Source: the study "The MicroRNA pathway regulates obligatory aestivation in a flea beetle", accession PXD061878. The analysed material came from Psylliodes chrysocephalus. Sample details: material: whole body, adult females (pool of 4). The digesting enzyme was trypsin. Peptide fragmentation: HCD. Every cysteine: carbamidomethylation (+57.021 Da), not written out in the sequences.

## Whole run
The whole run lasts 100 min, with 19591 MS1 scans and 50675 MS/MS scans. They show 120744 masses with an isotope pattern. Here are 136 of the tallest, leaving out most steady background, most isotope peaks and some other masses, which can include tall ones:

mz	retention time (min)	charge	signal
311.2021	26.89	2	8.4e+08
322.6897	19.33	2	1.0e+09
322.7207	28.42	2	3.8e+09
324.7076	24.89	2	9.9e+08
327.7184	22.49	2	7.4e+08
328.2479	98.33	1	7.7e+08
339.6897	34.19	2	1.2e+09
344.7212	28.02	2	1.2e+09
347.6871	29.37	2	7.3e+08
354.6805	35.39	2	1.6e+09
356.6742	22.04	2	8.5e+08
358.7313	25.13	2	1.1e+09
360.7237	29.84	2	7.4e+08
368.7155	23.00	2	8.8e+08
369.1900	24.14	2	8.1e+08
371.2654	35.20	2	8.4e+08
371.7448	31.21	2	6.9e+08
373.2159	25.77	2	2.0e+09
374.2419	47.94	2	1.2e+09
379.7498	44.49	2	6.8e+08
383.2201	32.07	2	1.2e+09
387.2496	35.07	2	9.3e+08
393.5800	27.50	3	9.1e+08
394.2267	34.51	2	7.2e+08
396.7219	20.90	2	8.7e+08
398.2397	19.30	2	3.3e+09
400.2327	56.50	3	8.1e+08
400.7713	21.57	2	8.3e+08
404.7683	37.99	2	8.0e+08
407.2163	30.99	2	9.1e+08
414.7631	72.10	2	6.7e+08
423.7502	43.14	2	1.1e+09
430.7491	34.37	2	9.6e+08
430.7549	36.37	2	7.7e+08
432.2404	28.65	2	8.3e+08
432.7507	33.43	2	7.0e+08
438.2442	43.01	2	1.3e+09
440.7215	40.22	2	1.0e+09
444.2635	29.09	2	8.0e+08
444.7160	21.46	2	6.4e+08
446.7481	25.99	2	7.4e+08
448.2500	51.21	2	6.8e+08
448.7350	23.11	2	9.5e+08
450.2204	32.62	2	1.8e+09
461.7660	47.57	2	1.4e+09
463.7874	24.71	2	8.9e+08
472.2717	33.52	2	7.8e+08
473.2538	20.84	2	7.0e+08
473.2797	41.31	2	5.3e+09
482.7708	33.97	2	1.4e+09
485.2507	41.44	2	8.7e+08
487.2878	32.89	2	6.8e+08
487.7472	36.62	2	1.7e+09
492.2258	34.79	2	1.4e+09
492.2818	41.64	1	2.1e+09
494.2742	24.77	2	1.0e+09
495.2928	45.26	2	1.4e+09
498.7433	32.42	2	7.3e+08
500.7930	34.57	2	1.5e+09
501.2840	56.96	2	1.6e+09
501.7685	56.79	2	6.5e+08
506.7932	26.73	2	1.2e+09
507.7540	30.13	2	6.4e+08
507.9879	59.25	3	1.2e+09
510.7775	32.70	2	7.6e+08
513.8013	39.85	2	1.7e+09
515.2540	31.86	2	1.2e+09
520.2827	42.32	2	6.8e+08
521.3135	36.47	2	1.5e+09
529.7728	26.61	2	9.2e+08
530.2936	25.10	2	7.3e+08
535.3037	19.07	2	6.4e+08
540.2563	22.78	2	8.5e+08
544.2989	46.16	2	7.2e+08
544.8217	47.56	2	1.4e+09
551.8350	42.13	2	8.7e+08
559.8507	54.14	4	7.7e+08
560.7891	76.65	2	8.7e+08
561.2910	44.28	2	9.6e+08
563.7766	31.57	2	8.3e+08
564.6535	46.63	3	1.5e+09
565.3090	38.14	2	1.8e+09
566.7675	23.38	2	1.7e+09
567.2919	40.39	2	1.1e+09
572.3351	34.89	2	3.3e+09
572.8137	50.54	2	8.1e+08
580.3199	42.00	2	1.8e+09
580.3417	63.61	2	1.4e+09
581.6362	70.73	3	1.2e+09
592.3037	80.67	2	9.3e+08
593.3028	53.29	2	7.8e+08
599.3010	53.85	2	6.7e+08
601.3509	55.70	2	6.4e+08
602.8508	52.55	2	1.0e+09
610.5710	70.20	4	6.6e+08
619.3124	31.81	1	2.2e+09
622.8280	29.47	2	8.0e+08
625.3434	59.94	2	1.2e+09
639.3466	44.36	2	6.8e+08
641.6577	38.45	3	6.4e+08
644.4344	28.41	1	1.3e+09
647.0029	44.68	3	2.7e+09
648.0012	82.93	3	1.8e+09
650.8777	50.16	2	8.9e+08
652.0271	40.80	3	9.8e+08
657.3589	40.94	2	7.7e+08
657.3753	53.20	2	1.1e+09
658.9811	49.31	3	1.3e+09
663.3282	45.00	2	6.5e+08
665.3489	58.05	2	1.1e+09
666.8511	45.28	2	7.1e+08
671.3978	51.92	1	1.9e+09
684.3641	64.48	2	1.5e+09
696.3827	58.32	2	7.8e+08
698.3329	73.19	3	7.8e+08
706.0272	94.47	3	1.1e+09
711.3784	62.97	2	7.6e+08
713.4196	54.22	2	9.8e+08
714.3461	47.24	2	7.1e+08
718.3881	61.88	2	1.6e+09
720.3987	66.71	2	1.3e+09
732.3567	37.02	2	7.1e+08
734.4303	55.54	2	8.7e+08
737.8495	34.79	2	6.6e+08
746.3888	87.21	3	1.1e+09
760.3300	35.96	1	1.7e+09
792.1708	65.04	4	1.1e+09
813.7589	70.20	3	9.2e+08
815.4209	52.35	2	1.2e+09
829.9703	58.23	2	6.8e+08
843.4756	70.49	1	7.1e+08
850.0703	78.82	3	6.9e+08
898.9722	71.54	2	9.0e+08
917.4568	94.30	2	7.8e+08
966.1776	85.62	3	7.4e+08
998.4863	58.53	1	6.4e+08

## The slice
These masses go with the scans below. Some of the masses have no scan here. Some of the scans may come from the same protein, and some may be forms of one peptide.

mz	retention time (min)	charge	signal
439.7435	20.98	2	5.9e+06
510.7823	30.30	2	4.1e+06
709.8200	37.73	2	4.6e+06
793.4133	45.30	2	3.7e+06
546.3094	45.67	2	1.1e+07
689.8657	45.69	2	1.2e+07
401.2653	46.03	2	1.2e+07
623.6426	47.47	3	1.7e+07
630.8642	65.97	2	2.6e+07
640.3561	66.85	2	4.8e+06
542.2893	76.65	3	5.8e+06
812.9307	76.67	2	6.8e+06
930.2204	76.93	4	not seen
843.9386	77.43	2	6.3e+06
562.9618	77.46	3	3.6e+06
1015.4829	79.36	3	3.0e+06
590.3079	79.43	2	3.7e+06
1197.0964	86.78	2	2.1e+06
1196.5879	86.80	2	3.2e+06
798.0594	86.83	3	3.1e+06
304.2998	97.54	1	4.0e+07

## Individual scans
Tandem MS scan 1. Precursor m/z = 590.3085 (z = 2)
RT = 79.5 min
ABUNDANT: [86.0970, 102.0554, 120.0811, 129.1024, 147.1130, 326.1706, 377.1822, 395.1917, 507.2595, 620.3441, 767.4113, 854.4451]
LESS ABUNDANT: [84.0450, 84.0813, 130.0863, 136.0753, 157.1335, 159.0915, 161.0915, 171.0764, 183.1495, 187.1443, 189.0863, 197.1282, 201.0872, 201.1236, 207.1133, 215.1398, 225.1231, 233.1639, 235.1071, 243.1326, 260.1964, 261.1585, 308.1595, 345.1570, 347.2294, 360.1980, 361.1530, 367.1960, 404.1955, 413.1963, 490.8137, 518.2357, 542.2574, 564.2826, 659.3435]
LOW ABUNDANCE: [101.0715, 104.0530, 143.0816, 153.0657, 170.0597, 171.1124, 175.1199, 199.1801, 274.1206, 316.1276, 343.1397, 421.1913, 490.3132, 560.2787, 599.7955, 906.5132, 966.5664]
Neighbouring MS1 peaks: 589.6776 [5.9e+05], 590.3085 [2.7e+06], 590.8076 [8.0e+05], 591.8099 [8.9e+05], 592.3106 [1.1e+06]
Matched peaks: {"147.1130": "y1", "260.1964": "y2", "347.2294": "y3", "507.2595": "y4", "620.3441": "y5", "767.4113": "y6", "854.4451": "y7", "225.1231": "b2", "326.1706": "b3", "129.1024": "y1-H2O", "130.0863": "y1-NH3", "207.1133": "b2-H2O", "308.1595": "b3-H2O", "395.1917": "b4-H2O", "542.2574": "b5-H2O", "84.0450": "a1", "197.1282": "a2", "161.0915": "int(TS-CO)", "171.0764": "int(TS-H2O)", "187.1443": "int(LT-CO)", "189.0863": "int(TS)", "201.1236": "int(SL)", "215.1398": "int(LT)", "233.1639": "int(FI-CO)", "235.1071": "int(SF)", "261.1585": "int(FI)", "274.1206": "int(IC)", "361.1530": "int(ICS)", "421.1913": "int(FIC)", "84.0813": "immonium K-NH3", "86.0970": "immonium L/I", "101.0715": "immonium Q", "120.0811": "immonium F"}
Plausible peptides:
- (pyro)-QLTSFICSLK	99%
From: Eukaryotic translation initiation factor 4 gamma 3 (PSYICH_LOCUS8672, A0A9P0GFD5)

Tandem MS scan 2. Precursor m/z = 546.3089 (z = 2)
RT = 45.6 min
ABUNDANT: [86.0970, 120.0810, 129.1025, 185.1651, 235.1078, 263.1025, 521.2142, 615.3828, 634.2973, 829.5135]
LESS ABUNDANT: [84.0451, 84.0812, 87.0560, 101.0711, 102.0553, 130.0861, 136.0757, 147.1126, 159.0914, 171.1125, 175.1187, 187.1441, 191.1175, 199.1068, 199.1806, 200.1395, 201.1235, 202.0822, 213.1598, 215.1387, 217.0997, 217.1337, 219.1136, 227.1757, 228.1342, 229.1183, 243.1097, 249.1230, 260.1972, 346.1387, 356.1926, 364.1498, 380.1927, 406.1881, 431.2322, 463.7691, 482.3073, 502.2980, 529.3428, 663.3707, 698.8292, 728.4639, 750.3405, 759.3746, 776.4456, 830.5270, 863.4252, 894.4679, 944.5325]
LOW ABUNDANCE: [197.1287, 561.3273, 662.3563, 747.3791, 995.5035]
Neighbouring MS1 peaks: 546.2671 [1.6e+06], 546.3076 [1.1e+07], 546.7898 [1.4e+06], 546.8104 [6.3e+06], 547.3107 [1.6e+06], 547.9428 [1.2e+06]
Matched peaks: {"147.1126": "y1", "260.1972": "y2", "502.2980": "y4", "615.3828": "y5", "728.4639": "y6", "829.5135": "y7", "944.5325": "y8", "263.1025": "b2", "364.1498": "b3", "129.1025": "y1-H2O", "130.0861": "y1-NH3", "463.7691": "y8-H2O²⁺", "346.1387": "b3-H2O", "235.1078": "a2", "187.1441": "int(TL-CO)", "197.1287": "int(TL-H2O)", "199.1806": "int(LL-CO)", "200.1395": "int(LN-CO)", "215.1387": "int(TL)", "227.1757": "int(LL)", "228.1342": "int(LN)", "243.1097": "int(NQ)", "356.1926": "int(LNQ)", "84.0451": "immonium Q-NH3", "84.0812": "immonium K-NH3", "86.0970": "immonium L/I", "87.0560": "immonium N", "101.0711": "immonium Q", "120.0810": "immonium F"}
Plausible peptides:
- FDTLLNQIK	99%
From: Eukaryotic translation initiation factor 4 gamma 3 (PSYICH_LOCUS8672, A0A9P0GFD5)

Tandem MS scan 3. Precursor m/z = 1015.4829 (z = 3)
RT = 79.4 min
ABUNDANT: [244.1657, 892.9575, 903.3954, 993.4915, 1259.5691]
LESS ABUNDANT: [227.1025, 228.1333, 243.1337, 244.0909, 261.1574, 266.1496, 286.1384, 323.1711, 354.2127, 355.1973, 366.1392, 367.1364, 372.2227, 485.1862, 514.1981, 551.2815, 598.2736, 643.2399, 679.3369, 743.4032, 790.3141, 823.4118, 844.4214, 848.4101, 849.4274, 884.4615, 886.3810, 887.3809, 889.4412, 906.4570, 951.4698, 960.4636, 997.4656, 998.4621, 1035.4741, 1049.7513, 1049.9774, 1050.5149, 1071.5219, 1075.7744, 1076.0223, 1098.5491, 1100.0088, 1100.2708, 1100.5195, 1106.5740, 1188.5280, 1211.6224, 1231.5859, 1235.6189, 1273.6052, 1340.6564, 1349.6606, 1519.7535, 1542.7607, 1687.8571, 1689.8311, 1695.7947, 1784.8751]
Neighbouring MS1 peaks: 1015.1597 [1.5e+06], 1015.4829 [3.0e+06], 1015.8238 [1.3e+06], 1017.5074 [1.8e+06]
Matched peaks: {"244.1657": "y2", "372.2227": "y3", "743.4032": "y6", "906.4570": "y7", "993.4915": "y8", "1106.5740": "y9", "1349.6606": "y11", "1519.7535": "y13", "1687.8571": "y15", "844.4214": "y15²⁺", "892.9575": "y16²⁺", "367.1364": "b3", "514.1981": "b4", "643.2399": "b5", "790.3141": "b6", "903.3954": "b7", "1188.5280": "b10", "1259.5691": "b11", "354.2127": "y3-H2O", "355.1973": "y3-NH3", "889.4412": "y7-NH3", "886.3810": "b7-NH3", "998.4621": "b8-H2O", "960.4636": "b18-H2O²⁺", "243.1337": "int(EI)", "244.0909": "int(DQ)", "261.1574": "int(FL)", "266.1496": "int(APP)", "286.1384": "int(LGD)", "323.1711": "int(PPAG)", "551.2815": "int(PPAGLD)", "887.3809": "b7-NH3+i"}
Plausible peptides:
- DNHFEFLLGDAPPAGLDQLSYEEIQPK with an M+1 precursor	85%
- another sequence or form	15%
From: Eukaryotic translation initiation factor 4 gamma 3 (PSYICH_LOCUS8672, A0A9P0GFD5)

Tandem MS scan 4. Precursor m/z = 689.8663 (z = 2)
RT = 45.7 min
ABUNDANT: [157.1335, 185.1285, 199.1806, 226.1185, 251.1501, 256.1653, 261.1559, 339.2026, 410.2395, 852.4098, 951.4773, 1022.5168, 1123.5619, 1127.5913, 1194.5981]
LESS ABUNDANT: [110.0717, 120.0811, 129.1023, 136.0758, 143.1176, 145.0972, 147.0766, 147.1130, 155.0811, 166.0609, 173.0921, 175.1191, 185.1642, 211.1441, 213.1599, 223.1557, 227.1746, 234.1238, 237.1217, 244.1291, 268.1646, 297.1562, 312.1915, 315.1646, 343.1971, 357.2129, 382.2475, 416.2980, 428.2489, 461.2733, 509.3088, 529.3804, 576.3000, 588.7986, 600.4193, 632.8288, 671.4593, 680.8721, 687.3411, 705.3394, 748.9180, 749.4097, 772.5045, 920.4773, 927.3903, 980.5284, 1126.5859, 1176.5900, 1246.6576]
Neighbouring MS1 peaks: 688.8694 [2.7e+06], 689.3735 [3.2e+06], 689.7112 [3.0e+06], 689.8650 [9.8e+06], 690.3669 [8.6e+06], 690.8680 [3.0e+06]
Matched peaks: {"147.1130": "y1", "261.1559": "y2", "461.2733": "y4", "576.3000": "y5", "705.3394": "y6", "852.4098": "y7", "951.4773": "y8", "1022.5168": "y9", "1123.5619": "y10", "1194.5981": "y11", "185.1285": "b2", "256.1653": "b3", "357.2129": "b4", "428.2489": "b5", "129.1023": "y1-H2O", "244.1291": "y2-NH3", "1176.5900": "y11-H2O", "588.7986": "y11-H2O²⁺", "339.2026": "b4-H2O", "410.2395": "b5-H2O", "509.3088": "b6-H2O", "157.1335": "a2", "145.0972": "int(AT-CO)", "155.0811": "int(AT-H2O)", "173.0921": "int(AT)", "297.1562": "int(SIN-H2O)", "315.1646": "int(SIN)", "343.1971": "int(ATAV)", "120.0811": "immonium F"}
Plausible peptides:
- ALATAVFEDSINK	99%
From: Eukaryotic translation initiation factor 4 gamma 3 (PSYICH_LOCUS8672, A0A9P0GFD5)

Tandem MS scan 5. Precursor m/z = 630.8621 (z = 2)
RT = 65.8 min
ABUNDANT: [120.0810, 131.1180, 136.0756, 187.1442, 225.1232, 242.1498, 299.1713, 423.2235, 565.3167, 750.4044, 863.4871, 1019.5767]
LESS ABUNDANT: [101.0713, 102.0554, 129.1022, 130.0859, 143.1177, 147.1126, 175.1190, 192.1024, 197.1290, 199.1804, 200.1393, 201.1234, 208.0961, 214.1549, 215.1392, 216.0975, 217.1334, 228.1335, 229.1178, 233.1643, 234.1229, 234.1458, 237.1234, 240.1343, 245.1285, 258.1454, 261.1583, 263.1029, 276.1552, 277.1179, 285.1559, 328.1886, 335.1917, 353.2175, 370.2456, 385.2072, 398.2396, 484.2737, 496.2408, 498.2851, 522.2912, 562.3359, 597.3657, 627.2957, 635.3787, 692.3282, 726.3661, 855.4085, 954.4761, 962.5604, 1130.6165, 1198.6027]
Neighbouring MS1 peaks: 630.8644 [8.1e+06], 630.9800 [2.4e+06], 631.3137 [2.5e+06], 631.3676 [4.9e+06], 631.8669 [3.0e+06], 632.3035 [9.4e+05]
Matched peaks: {"147.1126": "y1", "276.1552": "y2", "423.2235": "y3", "522.2912": "y4", "635.3787": "y5", "750.4044": "y6", "863.4871": "y7", "962.5604": "y8", "1019.5767": "y9", "242.1498": "b2", "299.1713": "b3", "398.2396": "b4", "129.1022": "y1-H2O", "130.0859": "y1-NH3", "258.1454": "y2-H2O", "1130.6165": "y10-NH3", "565.3167": "y10-H2O²⁺", "225.1232": "b2-NH3", "214.1549": "a2", "370.2456": "a4", "201.1234": "int(ID-CO)", "229.1178": "int(ID)", "277.1179": "int(FE)", "285.1559": "int(QGV)", "328.1886": "int(VID)", "385.2072": "int(GVID)", "101.0713": "immonium Q", "102.0554": "immonium E", "120.0810": "immonium F"}
Plausible peptides:
- LQGVIDLVFEK	99%
From: Eukaryotic translation initiation factor 4 gamma 3 (PSYICH_LOCUS8672, A0A9P0GFD5)
Likely interfering peptide: TIFDSQPFVEVEYTSK [z=3] - b2 215.1392, y2 234.1458, y3 335.1917, y5 627.2957, b6 692.3282, y6 726.3661, y7 855.4085, y8 954.4761, y10 1198.6027

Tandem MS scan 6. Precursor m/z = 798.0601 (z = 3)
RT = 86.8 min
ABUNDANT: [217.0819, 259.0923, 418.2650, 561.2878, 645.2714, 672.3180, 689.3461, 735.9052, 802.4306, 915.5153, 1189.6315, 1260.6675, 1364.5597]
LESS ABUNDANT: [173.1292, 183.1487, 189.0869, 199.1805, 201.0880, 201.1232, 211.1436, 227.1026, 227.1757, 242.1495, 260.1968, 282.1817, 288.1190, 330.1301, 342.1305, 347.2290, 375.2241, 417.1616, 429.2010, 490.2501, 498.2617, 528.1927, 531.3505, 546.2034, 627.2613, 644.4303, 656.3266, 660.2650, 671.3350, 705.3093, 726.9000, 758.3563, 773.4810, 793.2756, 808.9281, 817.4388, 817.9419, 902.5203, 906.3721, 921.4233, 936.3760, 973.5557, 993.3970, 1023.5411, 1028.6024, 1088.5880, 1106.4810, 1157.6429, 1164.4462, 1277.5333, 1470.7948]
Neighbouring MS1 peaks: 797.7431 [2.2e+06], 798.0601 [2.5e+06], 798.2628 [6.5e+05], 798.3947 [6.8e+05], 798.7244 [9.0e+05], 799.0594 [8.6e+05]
Matched peaks: {"260.1968": "y2", "375.2241": "y3", "490.2501": "y4", "561.2878": "y5", "689.3461": "y6", "802.4306": "y7", "915.5153": "y8", "1028.6024": "y9", "1157.6429": "y10", "201.1232": "b2", "705.3093": "b6", "936.3760": "b8", "993.3970": "b9", "1106.4810": "b10", "1364.5597": "b12", "671.3350": "y6-H2O", "672.3180": "y6-NH3", "173.1292": "a2", "199.1805": "int(LL-CO)", "227.1026": "int(PE)", "227.1757": "int(LL)", "242.1495": "int(LQ)", "259.0923": "int(EE)", "342.1305": "int(PED)", "429.2010": "int(GLEE)"}
Plausible peptides:
- ISPEDYCAGLEELLLQADDLK	99%
From: Eukaryotic translation initiation factor 4 gamma 3 (PSYICH_LOCUS8672, A0A9P0GFD5)

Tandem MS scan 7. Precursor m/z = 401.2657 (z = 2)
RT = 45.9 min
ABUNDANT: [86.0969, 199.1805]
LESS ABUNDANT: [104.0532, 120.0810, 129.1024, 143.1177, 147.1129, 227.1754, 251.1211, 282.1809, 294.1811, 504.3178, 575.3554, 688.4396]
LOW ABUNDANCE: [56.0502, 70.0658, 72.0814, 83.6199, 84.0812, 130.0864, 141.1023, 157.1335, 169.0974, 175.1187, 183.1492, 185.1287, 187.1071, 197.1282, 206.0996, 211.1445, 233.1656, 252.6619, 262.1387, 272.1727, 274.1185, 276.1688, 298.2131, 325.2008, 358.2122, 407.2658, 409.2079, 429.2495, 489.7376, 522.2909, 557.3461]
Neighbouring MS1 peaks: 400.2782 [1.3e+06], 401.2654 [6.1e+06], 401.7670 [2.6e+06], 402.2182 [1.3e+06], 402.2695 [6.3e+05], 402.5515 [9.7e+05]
Matched peaks: {"147.1129": "y1", "294.1811": "y2", "407.2658": "y3", "504.3178": "y4", "252.6619": "y4²⁺", "575.3554": "y5", "688.4396": "y6", "227.1754": "b2", "298.2131": "b3", "129.1024": "y1-H2O", "130.0864": "y1-NH3", "276.1688": "y2-H2O", "199.1805": "a2", "141.1023": "int(AP-CO)", "157.1335": "int(LA-CO)", "169.0974": "int(AP)", "183.1492": "int(PL-CO)", "185.1287": "int(LA)", "211.1445": "int(PL)", "282.1809": "int(LAP)", "358.2122": "int(PLF)", "429.2495": "int(APLF)", "70.0658": "immonium P", "84.0812": "immonium K-NH3", "86.0969": "immonium L/I", "120.0810": "immonium F"}
Plausible peptides:
- LLAPLFK	99%
From: Eukaryotic translation initiation factor 4 gamma 3 (PSYICH_LOCUS8672, A0A9P0GFD5)

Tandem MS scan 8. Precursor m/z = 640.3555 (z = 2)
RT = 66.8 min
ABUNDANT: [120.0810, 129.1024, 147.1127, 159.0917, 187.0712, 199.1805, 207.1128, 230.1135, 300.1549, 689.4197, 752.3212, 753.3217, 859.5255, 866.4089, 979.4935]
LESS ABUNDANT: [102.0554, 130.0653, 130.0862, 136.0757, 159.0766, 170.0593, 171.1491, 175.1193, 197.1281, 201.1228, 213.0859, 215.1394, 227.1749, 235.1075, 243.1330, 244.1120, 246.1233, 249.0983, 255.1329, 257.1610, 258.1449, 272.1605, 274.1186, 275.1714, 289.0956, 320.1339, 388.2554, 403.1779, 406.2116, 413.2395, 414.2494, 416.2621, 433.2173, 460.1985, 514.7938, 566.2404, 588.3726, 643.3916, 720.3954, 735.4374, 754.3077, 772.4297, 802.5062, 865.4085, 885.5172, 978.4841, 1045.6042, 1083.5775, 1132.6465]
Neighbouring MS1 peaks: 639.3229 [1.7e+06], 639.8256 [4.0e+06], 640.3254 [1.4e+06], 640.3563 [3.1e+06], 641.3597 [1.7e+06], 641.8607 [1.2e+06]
Matched peaks: {"147.1127": "y1", "275.1714": "y2", "388.2554": "y3", "588.3726": "y5", "689.4197": "y6", "802.5062": "y7", "859.5255": "y8", "1045.6042": "y9", "1132.6465": "y10", "235.1075": "b2", "129.1024": "y1-H2O", "130.0862": "y1-NH3", "257.1610": "y2-H2O", "258.1449": "y2-NH3", "514.7938": "y9-NH3²⁺", "403.1779": "b3-H2O", "460.1985": "b4-H2O", "207.1128": "a2", "272.1605": "int(GLT)", "120.0810": "immonium F", "159.0917": "immonium W"}
Plausible peptides:
- FSWGLTSLIQK	99%
From: Dynamin-type G domain-containing protein (PSYICH_LOCUS12733, A0A9P0GED9)

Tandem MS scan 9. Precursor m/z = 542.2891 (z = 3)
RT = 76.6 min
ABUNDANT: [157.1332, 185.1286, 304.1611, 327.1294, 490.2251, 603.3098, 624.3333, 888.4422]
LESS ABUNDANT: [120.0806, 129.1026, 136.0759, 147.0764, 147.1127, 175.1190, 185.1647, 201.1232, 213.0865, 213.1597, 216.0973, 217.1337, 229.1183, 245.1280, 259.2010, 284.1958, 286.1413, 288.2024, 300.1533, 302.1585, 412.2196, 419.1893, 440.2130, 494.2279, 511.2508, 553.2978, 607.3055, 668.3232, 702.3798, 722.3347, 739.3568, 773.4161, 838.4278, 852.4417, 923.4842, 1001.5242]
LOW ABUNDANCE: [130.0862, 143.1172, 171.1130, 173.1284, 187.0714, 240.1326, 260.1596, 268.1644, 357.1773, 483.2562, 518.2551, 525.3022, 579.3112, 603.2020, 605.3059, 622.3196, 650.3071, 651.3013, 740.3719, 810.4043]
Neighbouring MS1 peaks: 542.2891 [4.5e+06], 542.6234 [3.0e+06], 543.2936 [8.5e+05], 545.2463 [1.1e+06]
Matched peaks: {"175.1190": "y1", "304.1611": "y2", "419.1893": "y3", "490.2251": "y4", "603.3098": "y5", "302.1585": "y5²⁺", "702.3798": "y6", "773.4161": "y7", "888.4422": "y8", "1001.5242": "y9", "185.1286": "b2", "511.2508": "b5", "624.3333": "b6", "852.4417": "b8", "923.4842": "b9", "494.2279": "b5-NH3", "607.3055": "b6-NH3", "157.1332": "a2", "483.2562": "a5", "143.1172": "int(AV-CO)", "171.1130": "int(AV)", "185.1647": "int(VL-CO)", "187.0714": "int(DA)", "201.1232": "int(LD-CO)", "213.0865": "int(PD)", "213.1597": "int(VL)", "229.1183": "int(LD)", "284.1958": "int(AVL)", "286.1413": "int(DAV)", "300.1533": "int(LDA)", "327.1294": "int(PDN)", "440.2130": "int(PDNI)", "553.2978": "int(PDNIL)", "668.3232": "int(PDNILD)"}
Plausible peptides:
- IAPDNILDAVLADER	99%
From: Eukaryotic translation initiation factor 4 gamma 3 (PSYICH_LOCUS8672, A0A9P0GFD5)

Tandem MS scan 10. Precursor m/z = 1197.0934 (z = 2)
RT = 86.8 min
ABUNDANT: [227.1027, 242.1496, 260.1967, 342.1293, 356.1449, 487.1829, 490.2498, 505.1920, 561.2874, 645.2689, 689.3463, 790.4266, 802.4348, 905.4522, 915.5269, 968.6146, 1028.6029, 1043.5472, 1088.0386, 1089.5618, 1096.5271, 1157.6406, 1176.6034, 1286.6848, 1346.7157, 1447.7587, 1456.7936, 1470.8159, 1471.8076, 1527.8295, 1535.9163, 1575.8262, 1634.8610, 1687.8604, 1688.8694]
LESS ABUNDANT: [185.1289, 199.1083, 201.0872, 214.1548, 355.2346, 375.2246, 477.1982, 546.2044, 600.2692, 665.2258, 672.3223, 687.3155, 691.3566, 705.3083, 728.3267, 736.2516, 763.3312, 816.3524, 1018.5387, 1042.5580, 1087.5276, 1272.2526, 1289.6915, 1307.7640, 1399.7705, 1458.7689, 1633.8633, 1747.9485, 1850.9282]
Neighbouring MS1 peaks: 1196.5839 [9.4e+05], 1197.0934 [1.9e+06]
Matched peaks: {"260.1967": "y2", "375.2246": "y3", "490.2498": "y4", "561.2874": "y5", "689.3463": "y6", "802.4348": "y7", "915.5269": "y8", "1028.6029": "y9", "1157.6406": "y10", "1286.6848": "y11", "1399.7705": "y12", "1456.7936": "y13", "1527.8295": "y14", "1687.8604": "y15", "1850.9282": "y16", "1096.5271": "y19²⁺", "705.3083": "b6", "672.3223": "y6-NH3", "1087.5276": "y19-H2O²⁺", "242.1496": "int(AGL)", "342.1293": "int(PED)", "355.2346": "int(LLQ)", "505.1920": "int(PEDY)", "665.2258": "int(PEDYC)", "1088.0386": "y19-H2O²⁺+i", "1688.8694": "y15+i"}
Plausible peptides:
- ISPEDYCAGLEELLLQADDLK with an M+1 precursor	90%
From: Eukaryotic translation initiation factor 4 gamma 3 (PSYICH_LOCUS8672, A0A9P0GFD5)

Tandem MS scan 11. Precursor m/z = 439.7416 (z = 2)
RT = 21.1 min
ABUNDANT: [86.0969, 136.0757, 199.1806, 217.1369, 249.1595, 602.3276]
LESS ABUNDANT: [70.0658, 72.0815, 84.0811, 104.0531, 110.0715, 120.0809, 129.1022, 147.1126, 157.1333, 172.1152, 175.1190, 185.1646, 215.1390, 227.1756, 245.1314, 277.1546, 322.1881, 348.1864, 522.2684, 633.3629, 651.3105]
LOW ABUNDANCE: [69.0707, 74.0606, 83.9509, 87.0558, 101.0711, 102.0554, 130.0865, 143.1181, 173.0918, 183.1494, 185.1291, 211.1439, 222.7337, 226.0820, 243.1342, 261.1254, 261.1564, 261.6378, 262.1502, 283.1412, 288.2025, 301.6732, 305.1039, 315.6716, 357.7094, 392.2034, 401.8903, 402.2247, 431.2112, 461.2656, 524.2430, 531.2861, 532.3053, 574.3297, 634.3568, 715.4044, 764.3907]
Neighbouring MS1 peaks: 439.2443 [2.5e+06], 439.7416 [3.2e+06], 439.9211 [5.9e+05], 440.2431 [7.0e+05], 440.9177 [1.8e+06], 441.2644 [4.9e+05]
Matched peaks: {"175.1190": "y1", "288.2025": "y2", "531.2861": "y4", "602.3276": "y5", "715.4044": "y6", "277.1546": "b2", "348.1864": "b3", "249.1595": "a2", "86.0969": "immonium L/I", "87.0558": "immonium N", "102.0554": "immonium E", "136.0757": "immonium Y"}
Plausible peptides:
- YIANELR	95%
From: Dynamin-type G domain-containing protein (PSYICH_LOCUS12733, A0A9P0GED9)

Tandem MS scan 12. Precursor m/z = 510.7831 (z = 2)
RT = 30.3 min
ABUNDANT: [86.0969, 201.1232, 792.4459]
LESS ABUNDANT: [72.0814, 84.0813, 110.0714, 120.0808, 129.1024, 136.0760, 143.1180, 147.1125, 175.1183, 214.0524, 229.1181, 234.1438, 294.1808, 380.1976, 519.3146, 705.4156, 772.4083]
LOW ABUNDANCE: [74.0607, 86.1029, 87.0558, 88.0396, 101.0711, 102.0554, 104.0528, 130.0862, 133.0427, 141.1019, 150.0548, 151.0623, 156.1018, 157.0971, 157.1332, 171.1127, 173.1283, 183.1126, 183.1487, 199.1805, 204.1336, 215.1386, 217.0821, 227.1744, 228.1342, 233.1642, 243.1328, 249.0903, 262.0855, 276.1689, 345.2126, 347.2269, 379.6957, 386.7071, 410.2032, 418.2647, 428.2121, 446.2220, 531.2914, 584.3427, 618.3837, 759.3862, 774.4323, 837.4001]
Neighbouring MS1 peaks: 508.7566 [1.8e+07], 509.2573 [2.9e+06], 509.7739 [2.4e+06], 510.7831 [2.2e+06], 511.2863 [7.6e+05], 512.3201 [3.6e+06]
Matched peaks: {"147.1125": "y1", "234.1438": "y2", "347.2269": "y3", "418.2647": "y4", "519.3146": "y5", "618.3837": "y6", "705.4156": "y7", "792.4459": "y8", "229.1181": "b2", "129.1024": "y1-H2O", "130.0862": "y1-NH3", "774.4323": "y8-H2O", "88.0396": "a1", "201.1232": "a2", "72.0814": "immonium V", "74.0607": "immonium T", "84.0813": "immonium K-NH3", "86.0969": "immonium L/I"}
Plausible peptides:
- DISSVTAISK	99%
From: Eukaryotic translation initiation factor 4 gamma 3 (PSYICH_LOCUS8672, A0A9P0GFD5)

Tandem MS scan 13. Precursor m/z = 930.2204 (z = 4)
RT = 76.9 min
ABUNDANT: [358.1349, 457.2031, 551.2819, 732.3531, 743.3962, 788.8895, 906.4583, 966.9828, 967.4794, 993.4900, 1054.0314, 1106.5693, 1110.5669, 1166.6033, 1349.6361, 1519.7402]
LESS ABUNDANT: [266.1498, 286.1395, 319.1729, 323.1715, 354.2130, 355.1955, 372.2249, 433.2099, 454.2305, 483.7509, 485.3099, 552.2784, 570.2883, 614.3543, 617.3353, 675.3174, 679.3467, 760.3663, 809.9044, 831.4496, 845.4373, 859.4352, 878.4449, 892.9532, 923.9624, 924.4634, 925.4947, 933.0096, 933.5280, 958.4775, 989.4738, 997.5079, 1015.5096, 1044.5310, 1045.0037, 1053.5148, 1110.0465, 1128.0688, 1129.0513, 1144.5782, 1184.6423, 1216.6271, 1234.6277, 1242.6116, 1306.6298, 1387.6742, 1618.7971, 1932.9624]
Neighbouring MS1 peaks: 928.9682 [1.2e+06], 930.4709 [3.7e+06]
Matched peaks: {"372.2249": "y3", "485.3099": "y4", "614.3543": "y5", "743.3962": "y6", "906.4583": "y7", "993.4900": "y8", "1106.5693": "y9", "1234.6277": "y10", "1519.7402": "y13", "892.9532": "y16²⁺", "1144.5782": "y30³⁺", "286.1395": "b3", "433.2099": "b4", "732.3531": "b12²⁺", "788.8895": "b13²⁺", "845.4373": "b14²⁺", "1932.9624": "b17", "966.9828": "b17²⁺", "1015.5096": "b18²⁺", "1128.0688": "b21²⁺", "354.2130": "y3-H2O", "355.1955": "y3-NH3", "1216.6271": "y10-H2O", "958.4775": "b17-NH3²⁺", "266.1498": "int(APP)", "323.1715": "int(PPAG)", "454.2305": "int(PAGLD)", "551.2819": "int(PPAGLD)", "967.4794": "b17²⁺+i"}
Plausible peptides:
- VDAFIKDNHFEFLLGDAPPAGLDQLSYEEIQPK with an M+1 precursor	99%
From: Eukaryotic translation initiation factor 4 gamma 3 (PSYICH_LOCUS8672, A0A9P0GFD5)

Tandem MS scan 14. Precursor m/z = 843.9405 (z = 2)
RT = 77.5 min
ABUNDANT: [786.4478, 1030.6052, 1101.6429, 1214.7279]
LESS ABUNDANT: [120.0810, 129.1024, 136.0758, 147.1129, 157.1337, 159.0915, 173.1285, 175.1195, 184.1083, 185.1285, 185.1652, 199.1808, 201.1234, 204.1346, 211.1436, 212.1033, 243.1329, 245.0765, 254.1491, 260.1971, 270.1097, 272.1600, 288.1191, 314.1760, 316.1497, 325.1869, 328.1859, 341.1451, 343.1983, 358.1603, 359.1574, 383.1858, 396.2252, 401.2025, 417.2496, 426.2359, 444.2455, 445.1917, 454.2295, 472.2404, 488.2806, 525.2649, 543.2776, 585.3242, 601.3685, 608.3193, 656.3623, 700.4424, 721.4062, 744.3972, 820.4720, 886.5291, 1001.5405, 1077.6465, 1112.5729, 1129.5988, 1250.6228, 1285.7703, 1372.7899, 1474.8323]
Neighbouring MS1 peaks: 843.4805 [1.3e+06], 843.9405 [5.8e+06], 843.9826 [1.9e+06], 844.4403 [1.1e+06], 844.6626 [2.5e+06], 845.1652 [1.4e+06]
Matched peaks: {"147.1129": "y1", "204.1346": "y2", "417.2496": "y4", "488.2806": "y5", "601.3685": "y6", "700.4424": "y7", "886.5291": "y8", "1001.5405": "y9", "1129.5988": "y10", "201.1234": "b2", "316.1497": "b3", "445.1917": "b4", "129.1024": "y1-H2O", "1112.5729": "y10-NH3", "173.1285": "a2", "358.1603": "int(IDE)", "159.0915": "immonium W"}
Plausible peptides:
- SIDEIQDWVLANVGK	99%
From: Eukaryotic translation initiation factor 4 gamma 3 (PSYICH_LOCUS8672, A0A9P0GFD5)
Likely interfering peptide: ALESAIAPIVIFATNR [z=2] - y1 175.1195, b2 185.1285, b4 401.2025, b5 472.2404, b6 585.3242, y5 608.3193, b7 656.3623, y7 820.4720, y9 1030.6052, y10 1101.6429, y11 1214.7279, y12 1285.7703, y13 1372.7899

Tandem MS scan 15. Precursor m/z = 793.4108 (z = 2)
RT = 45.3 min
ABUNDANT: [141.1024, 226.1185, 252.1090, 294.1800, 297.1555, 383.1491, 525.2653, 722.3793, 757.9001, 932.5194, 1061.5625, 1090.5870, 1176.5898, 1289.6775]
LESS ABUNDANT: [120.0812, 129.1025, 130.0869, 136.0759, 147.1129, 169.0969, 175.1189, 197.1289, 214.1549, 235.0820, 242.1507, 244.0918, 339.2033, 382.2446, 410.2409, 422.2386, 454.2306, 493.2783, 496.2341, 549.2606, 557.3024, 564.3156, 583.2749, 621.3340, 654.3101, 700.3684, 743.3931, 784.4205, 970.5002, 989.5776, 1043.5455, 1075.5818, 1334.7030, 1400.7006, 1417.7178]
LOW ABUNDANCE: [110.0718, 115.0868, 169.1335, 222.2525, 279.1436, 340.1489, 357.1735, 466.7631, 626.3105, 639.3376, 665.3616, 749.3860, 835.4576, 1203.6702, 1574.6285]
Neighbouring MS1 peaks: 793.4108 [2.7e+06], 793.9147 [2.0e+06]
Matched peaks: {"147.1129": "y1", "294.1800": "y2", "422.2386": "y3", "493.2783": "y4", "564.3156": "y5", "665.3616": "y6", "722.3793": "y7", "835.4576": "y8", "932.5194": "y9", "466.7631": "y9²⁺", "1061.5625": "y10", "1176.5898": "y11", "1289.6775": "y12", "1417.7178": "y13", "757.9001": "y14²⁺", "169.0969": "b2", "297.1555": "b3", "410.2409": "b4", "525.2653": "b5", "654.3101": "b6", "129.1025": "y1-H2O", "130.0869": "y1-NH3", "1043.5455": "y10-H2O", "1400.7006": "y13-NH3", "700.3684": "y13-H2O²⁺", "749.3860": "y14-NH3²⁺", "279.1436": "b3-H2O", "141.1024": "a2", "382.2446": "a4", "626.3105": "a6", "784.4205": "prec-H2O²⁺", "214.1549": "int(QL-CO)", "226.1185": "int(PQ)", "242.1507": "int(QL)", "339.2033": "int(PQL)", "454.2306": "int(PQLD)", "583.2749": "int(PQLDE)", "120.0812": "immonium F"}
Plausible peptides:
- APQLDEPLGTAAQFK	90%
From: Eukaryotic translation initiation factor 4 gamma 3 (PSYICH_LOCUS8672, A0A9P0GFD5)

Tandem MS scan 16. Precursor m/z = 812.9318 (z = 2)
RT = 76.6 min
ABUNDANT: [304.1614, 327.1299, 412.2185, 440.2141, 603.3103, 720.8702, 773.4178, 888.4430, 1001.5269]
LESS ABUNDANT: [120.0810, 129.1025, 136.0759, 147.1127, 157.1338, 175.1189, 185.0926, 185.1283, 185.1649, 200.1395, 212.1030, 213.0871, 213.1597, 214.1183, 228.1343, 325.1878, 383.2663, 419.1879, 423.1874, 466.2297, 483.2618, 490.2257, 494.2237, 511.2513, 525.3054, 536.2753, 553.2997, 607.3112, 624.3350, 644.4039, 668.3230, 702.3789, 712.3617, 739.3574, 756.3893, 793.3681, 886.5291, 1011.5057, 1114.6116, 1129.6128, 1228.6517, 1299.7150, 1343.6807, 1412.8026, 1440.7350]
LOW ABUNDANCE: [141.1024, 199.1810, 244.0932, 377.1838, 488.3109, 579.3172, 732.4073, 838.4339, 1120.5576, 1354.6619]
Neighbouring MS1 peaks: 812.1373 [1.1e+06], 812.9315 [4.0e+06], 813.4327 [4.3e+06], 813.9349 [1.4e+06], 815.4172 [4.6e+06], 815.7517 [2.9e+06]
Same neutral mass as scan 9, in a different charge state and at about the same time. Recurring here: that scan's y2, y3, y4, y5, y6, y7, y8 and y9.
Matched peaks: {"175.1189": "y1", "304.1614": "y2", "419.1879": "y3", "490.2257": "y4", "603.3103": "y5", "702.3789": "y6", "773.4178": "y7", "888.4430": "y8", "1001.5269": "y9", "1114.6116": "y10", "1228.6517": "y11", "1343.6807": "y12", "1440.7350": "y13", "720.8702": "y13²⁺", "756.3893": "y14²⁺", "185.1283": "b2", "511.2513": "b5", "624.3350": "b6", "712.3617": "y13-NH3²⁺", "494.2237": "b5-NH3", "607.3112": "b6-NH3", "157.1338": "a2", "185.0926": "int(PD-CO)", "185.1649": "int(VL-CO)", "200.1395": "int(NI-CO)", "213.0871": "int(PD)", "213.1597": "int(VL)", "228.1343": "int(NI)", "327.1299": "int(PDN)", "440.2141": "int(PDNI)", "553.2997": "int(PDNIL)", "668.3230": "int(PDNILD)"}
Plausible peptides:
- IAPDNILDAVLADER	99%
From: Eukaryotic translation initiation factor 4 gamma 3 (PSYICH_LOCUS8672, A0A9P0GFD5)

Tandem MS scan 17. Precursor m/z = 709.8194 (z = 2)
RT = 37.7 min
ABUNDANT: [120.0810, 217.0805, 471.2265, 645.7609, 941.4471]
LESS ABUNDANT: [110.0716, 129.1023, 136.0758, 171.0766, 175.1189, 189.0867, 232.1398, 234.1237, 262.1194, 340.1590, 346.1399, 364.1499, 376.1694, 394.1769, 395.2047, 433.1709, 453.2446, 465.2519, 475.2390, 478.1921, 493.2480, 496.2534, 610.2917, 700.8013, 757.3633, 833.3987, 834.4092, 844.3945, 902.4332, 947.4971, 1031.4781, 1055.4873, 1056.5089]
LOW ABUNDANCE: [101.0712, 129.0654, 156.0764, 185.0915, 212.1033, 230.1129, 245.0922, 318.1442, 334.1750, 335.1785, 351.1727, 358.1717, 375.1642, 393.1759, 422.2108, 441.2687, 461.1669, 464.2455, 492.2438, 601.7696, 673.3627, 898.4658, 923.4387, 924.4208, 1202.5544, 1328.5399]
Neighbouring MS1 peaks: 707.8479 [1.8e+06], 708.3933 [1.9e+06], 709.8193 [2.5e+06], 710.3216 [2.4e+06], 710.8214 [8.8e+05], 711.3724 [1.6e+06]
Matched peaks: {"175.1189": "y1", "232.1398": "y2", "395.2047": "y3", "496.2534": "y4", "610.2917": "y5", "757.3633": "y6", "844.3945": "y7", "941.4471": "y8", "471.2265": "y8²⁺", "1055.4873": "y9", "1202.5544": "y10", "217.0805": "b2", "364.1499": "b3", "478.1921": "b4", "923.4387": "y8-H2O", "924.4208": "y8-NH3", "346.1399": "b3-H2O", "461.1669": "b4-NH3", "189.0867": "a2", "185.0915": "int(PS)", "212.1033": "int(NP)", "234.1237": "int(FN-CO)", "262.1194": "int(FN)", "120.0810": "immonium F", "136.0758": "immonium Y"}
Plausible peptides:
- TDFNPSFNTYGR	99%
From: Eukaryotic translation initiation factor 4 gamma 3 (PSYICH_LOCUS8672, A0A9P0GFD5)

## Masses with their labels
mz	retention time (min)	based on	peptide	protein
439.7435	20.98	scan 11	YIANELR	Dynamin-type G domain-containing protein (A0A9P0GED9)
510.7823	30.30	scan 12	DISSVTAISK	Eukaryotic translation initiation factor 4 gamma 3 (A0A9P0GFD5)
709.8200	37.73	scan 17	TDFNPSFNTYGR	Eukaryotic translation initiation factor 4 gamma 3 (A0A9P0GFD5)
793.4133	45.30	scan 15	APQLDEPLGTAAQFK	Eukaryotic translation initiation factor 4 gamma 3 (A0A9P0GFD5)
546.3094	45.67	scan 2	FDTLLNQIK	Eukaryotic translation initiation factor 4 gamma 3 (A0A9P0GFD5)
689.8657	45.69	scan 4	ALATAVFEDSINK	Eukaryotic translation initiation factor 4 gamma 3 (A0A9P0GFD5)
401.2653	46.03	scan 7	LLAPLFK	Eukaryotic translation initiation factor 4 gamma 3 (A0A9P0GFD5)
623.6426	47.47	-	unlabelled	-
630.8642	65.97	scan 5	LQGVIDLVFEK	Eukaryotic translation initiation factor 4 gamma 3 (A0A9P0GFD5)
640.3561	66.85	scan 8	FSWGLTSLIQK	Dynamin-type G domain-containing protein (A0A9P0GED9)
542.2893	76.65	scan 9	IAPDNILDAVLADER	Eukaryotic translation initiation factor 4 gamma 3 (A0A9P0GFD5)
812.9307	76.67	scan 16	IAPDNILDAVLADER	Eukaryotic translation initiation factor 4 gamma 3 (A0A9P0GFD5)
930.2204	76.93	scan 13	VDAFIKDNHFEFLLGDAPPAGLDQLSYEEIQPK with an M+1 precursor	Eukaryotic translation initiation factor 4 gamma 3 (A0A9P0GFD5)
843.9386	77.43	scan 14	SIDEIQDWVLANVGK	Eukaryotic translation initiation factor 4 gamma 3 (A0A9P0GFD5)
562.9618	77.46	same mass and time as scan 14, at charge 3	SIDEIQDWVLANVGK	Eukaryotic translation initiation factor 4 gamma 3 (A0A9P0GFD5)
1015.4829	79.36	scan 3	DNHFEFLLGDAPPAGLDQLSYEEIQPK with an M+1 precursor	Eukaryotic translation initiation factor 4 gamma 3 (A0A9P0GFD5)
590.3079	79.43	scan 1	(pyro)-QLTSFICSLK	Eukaryotic translation initiation factor 4 gamma 3 (A0A9P0GFD5)
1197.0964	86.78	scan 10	ISPEDYCAGLEELLLQADDLK with an M+1 precursor	Eukaryotic translation initiation factor 4 gamma 3 (A0A9P0GFD5)
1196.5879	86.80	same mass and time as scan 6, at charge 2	ISPEDYCAGLEELLLQADDLK	Eukaryotic translation initiation factor 4 gamma 3 (A0A9P0GFD5)
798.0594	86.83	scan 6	ISPEDYCAGLEELLLQADDLK	Eukaryotic translation initiation factor 4 gamma 3 (A0A9P0GFD5)
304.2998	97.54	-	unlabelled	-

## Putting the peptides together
- Scans 1, 2, 3, 4, 5, 6, 7, 9, 10, 12, 13, 14, 15, 16 and 17: 13 peptides of Eukaryotic translation initiation factor 4 gamma 3 (PSYICH_LOCUS8672, A0A9P0GFD5). These scans cover residues 333-342, 693-707, 721-732, 820-828, 838-848, 1126-1140, 1342-1362, 1406-1412, 1443-1475, 1485-1499, 1510-1522 and 1609-1618 of its 1635 residues.
- Scans 8 and 11: 2 peptides of Dynamin-type G domain-containing protein (PSYICH_LOCUS12733, A0A9P0GED9). These scans cover residues 372-378 and 551-561 of its 764 residues.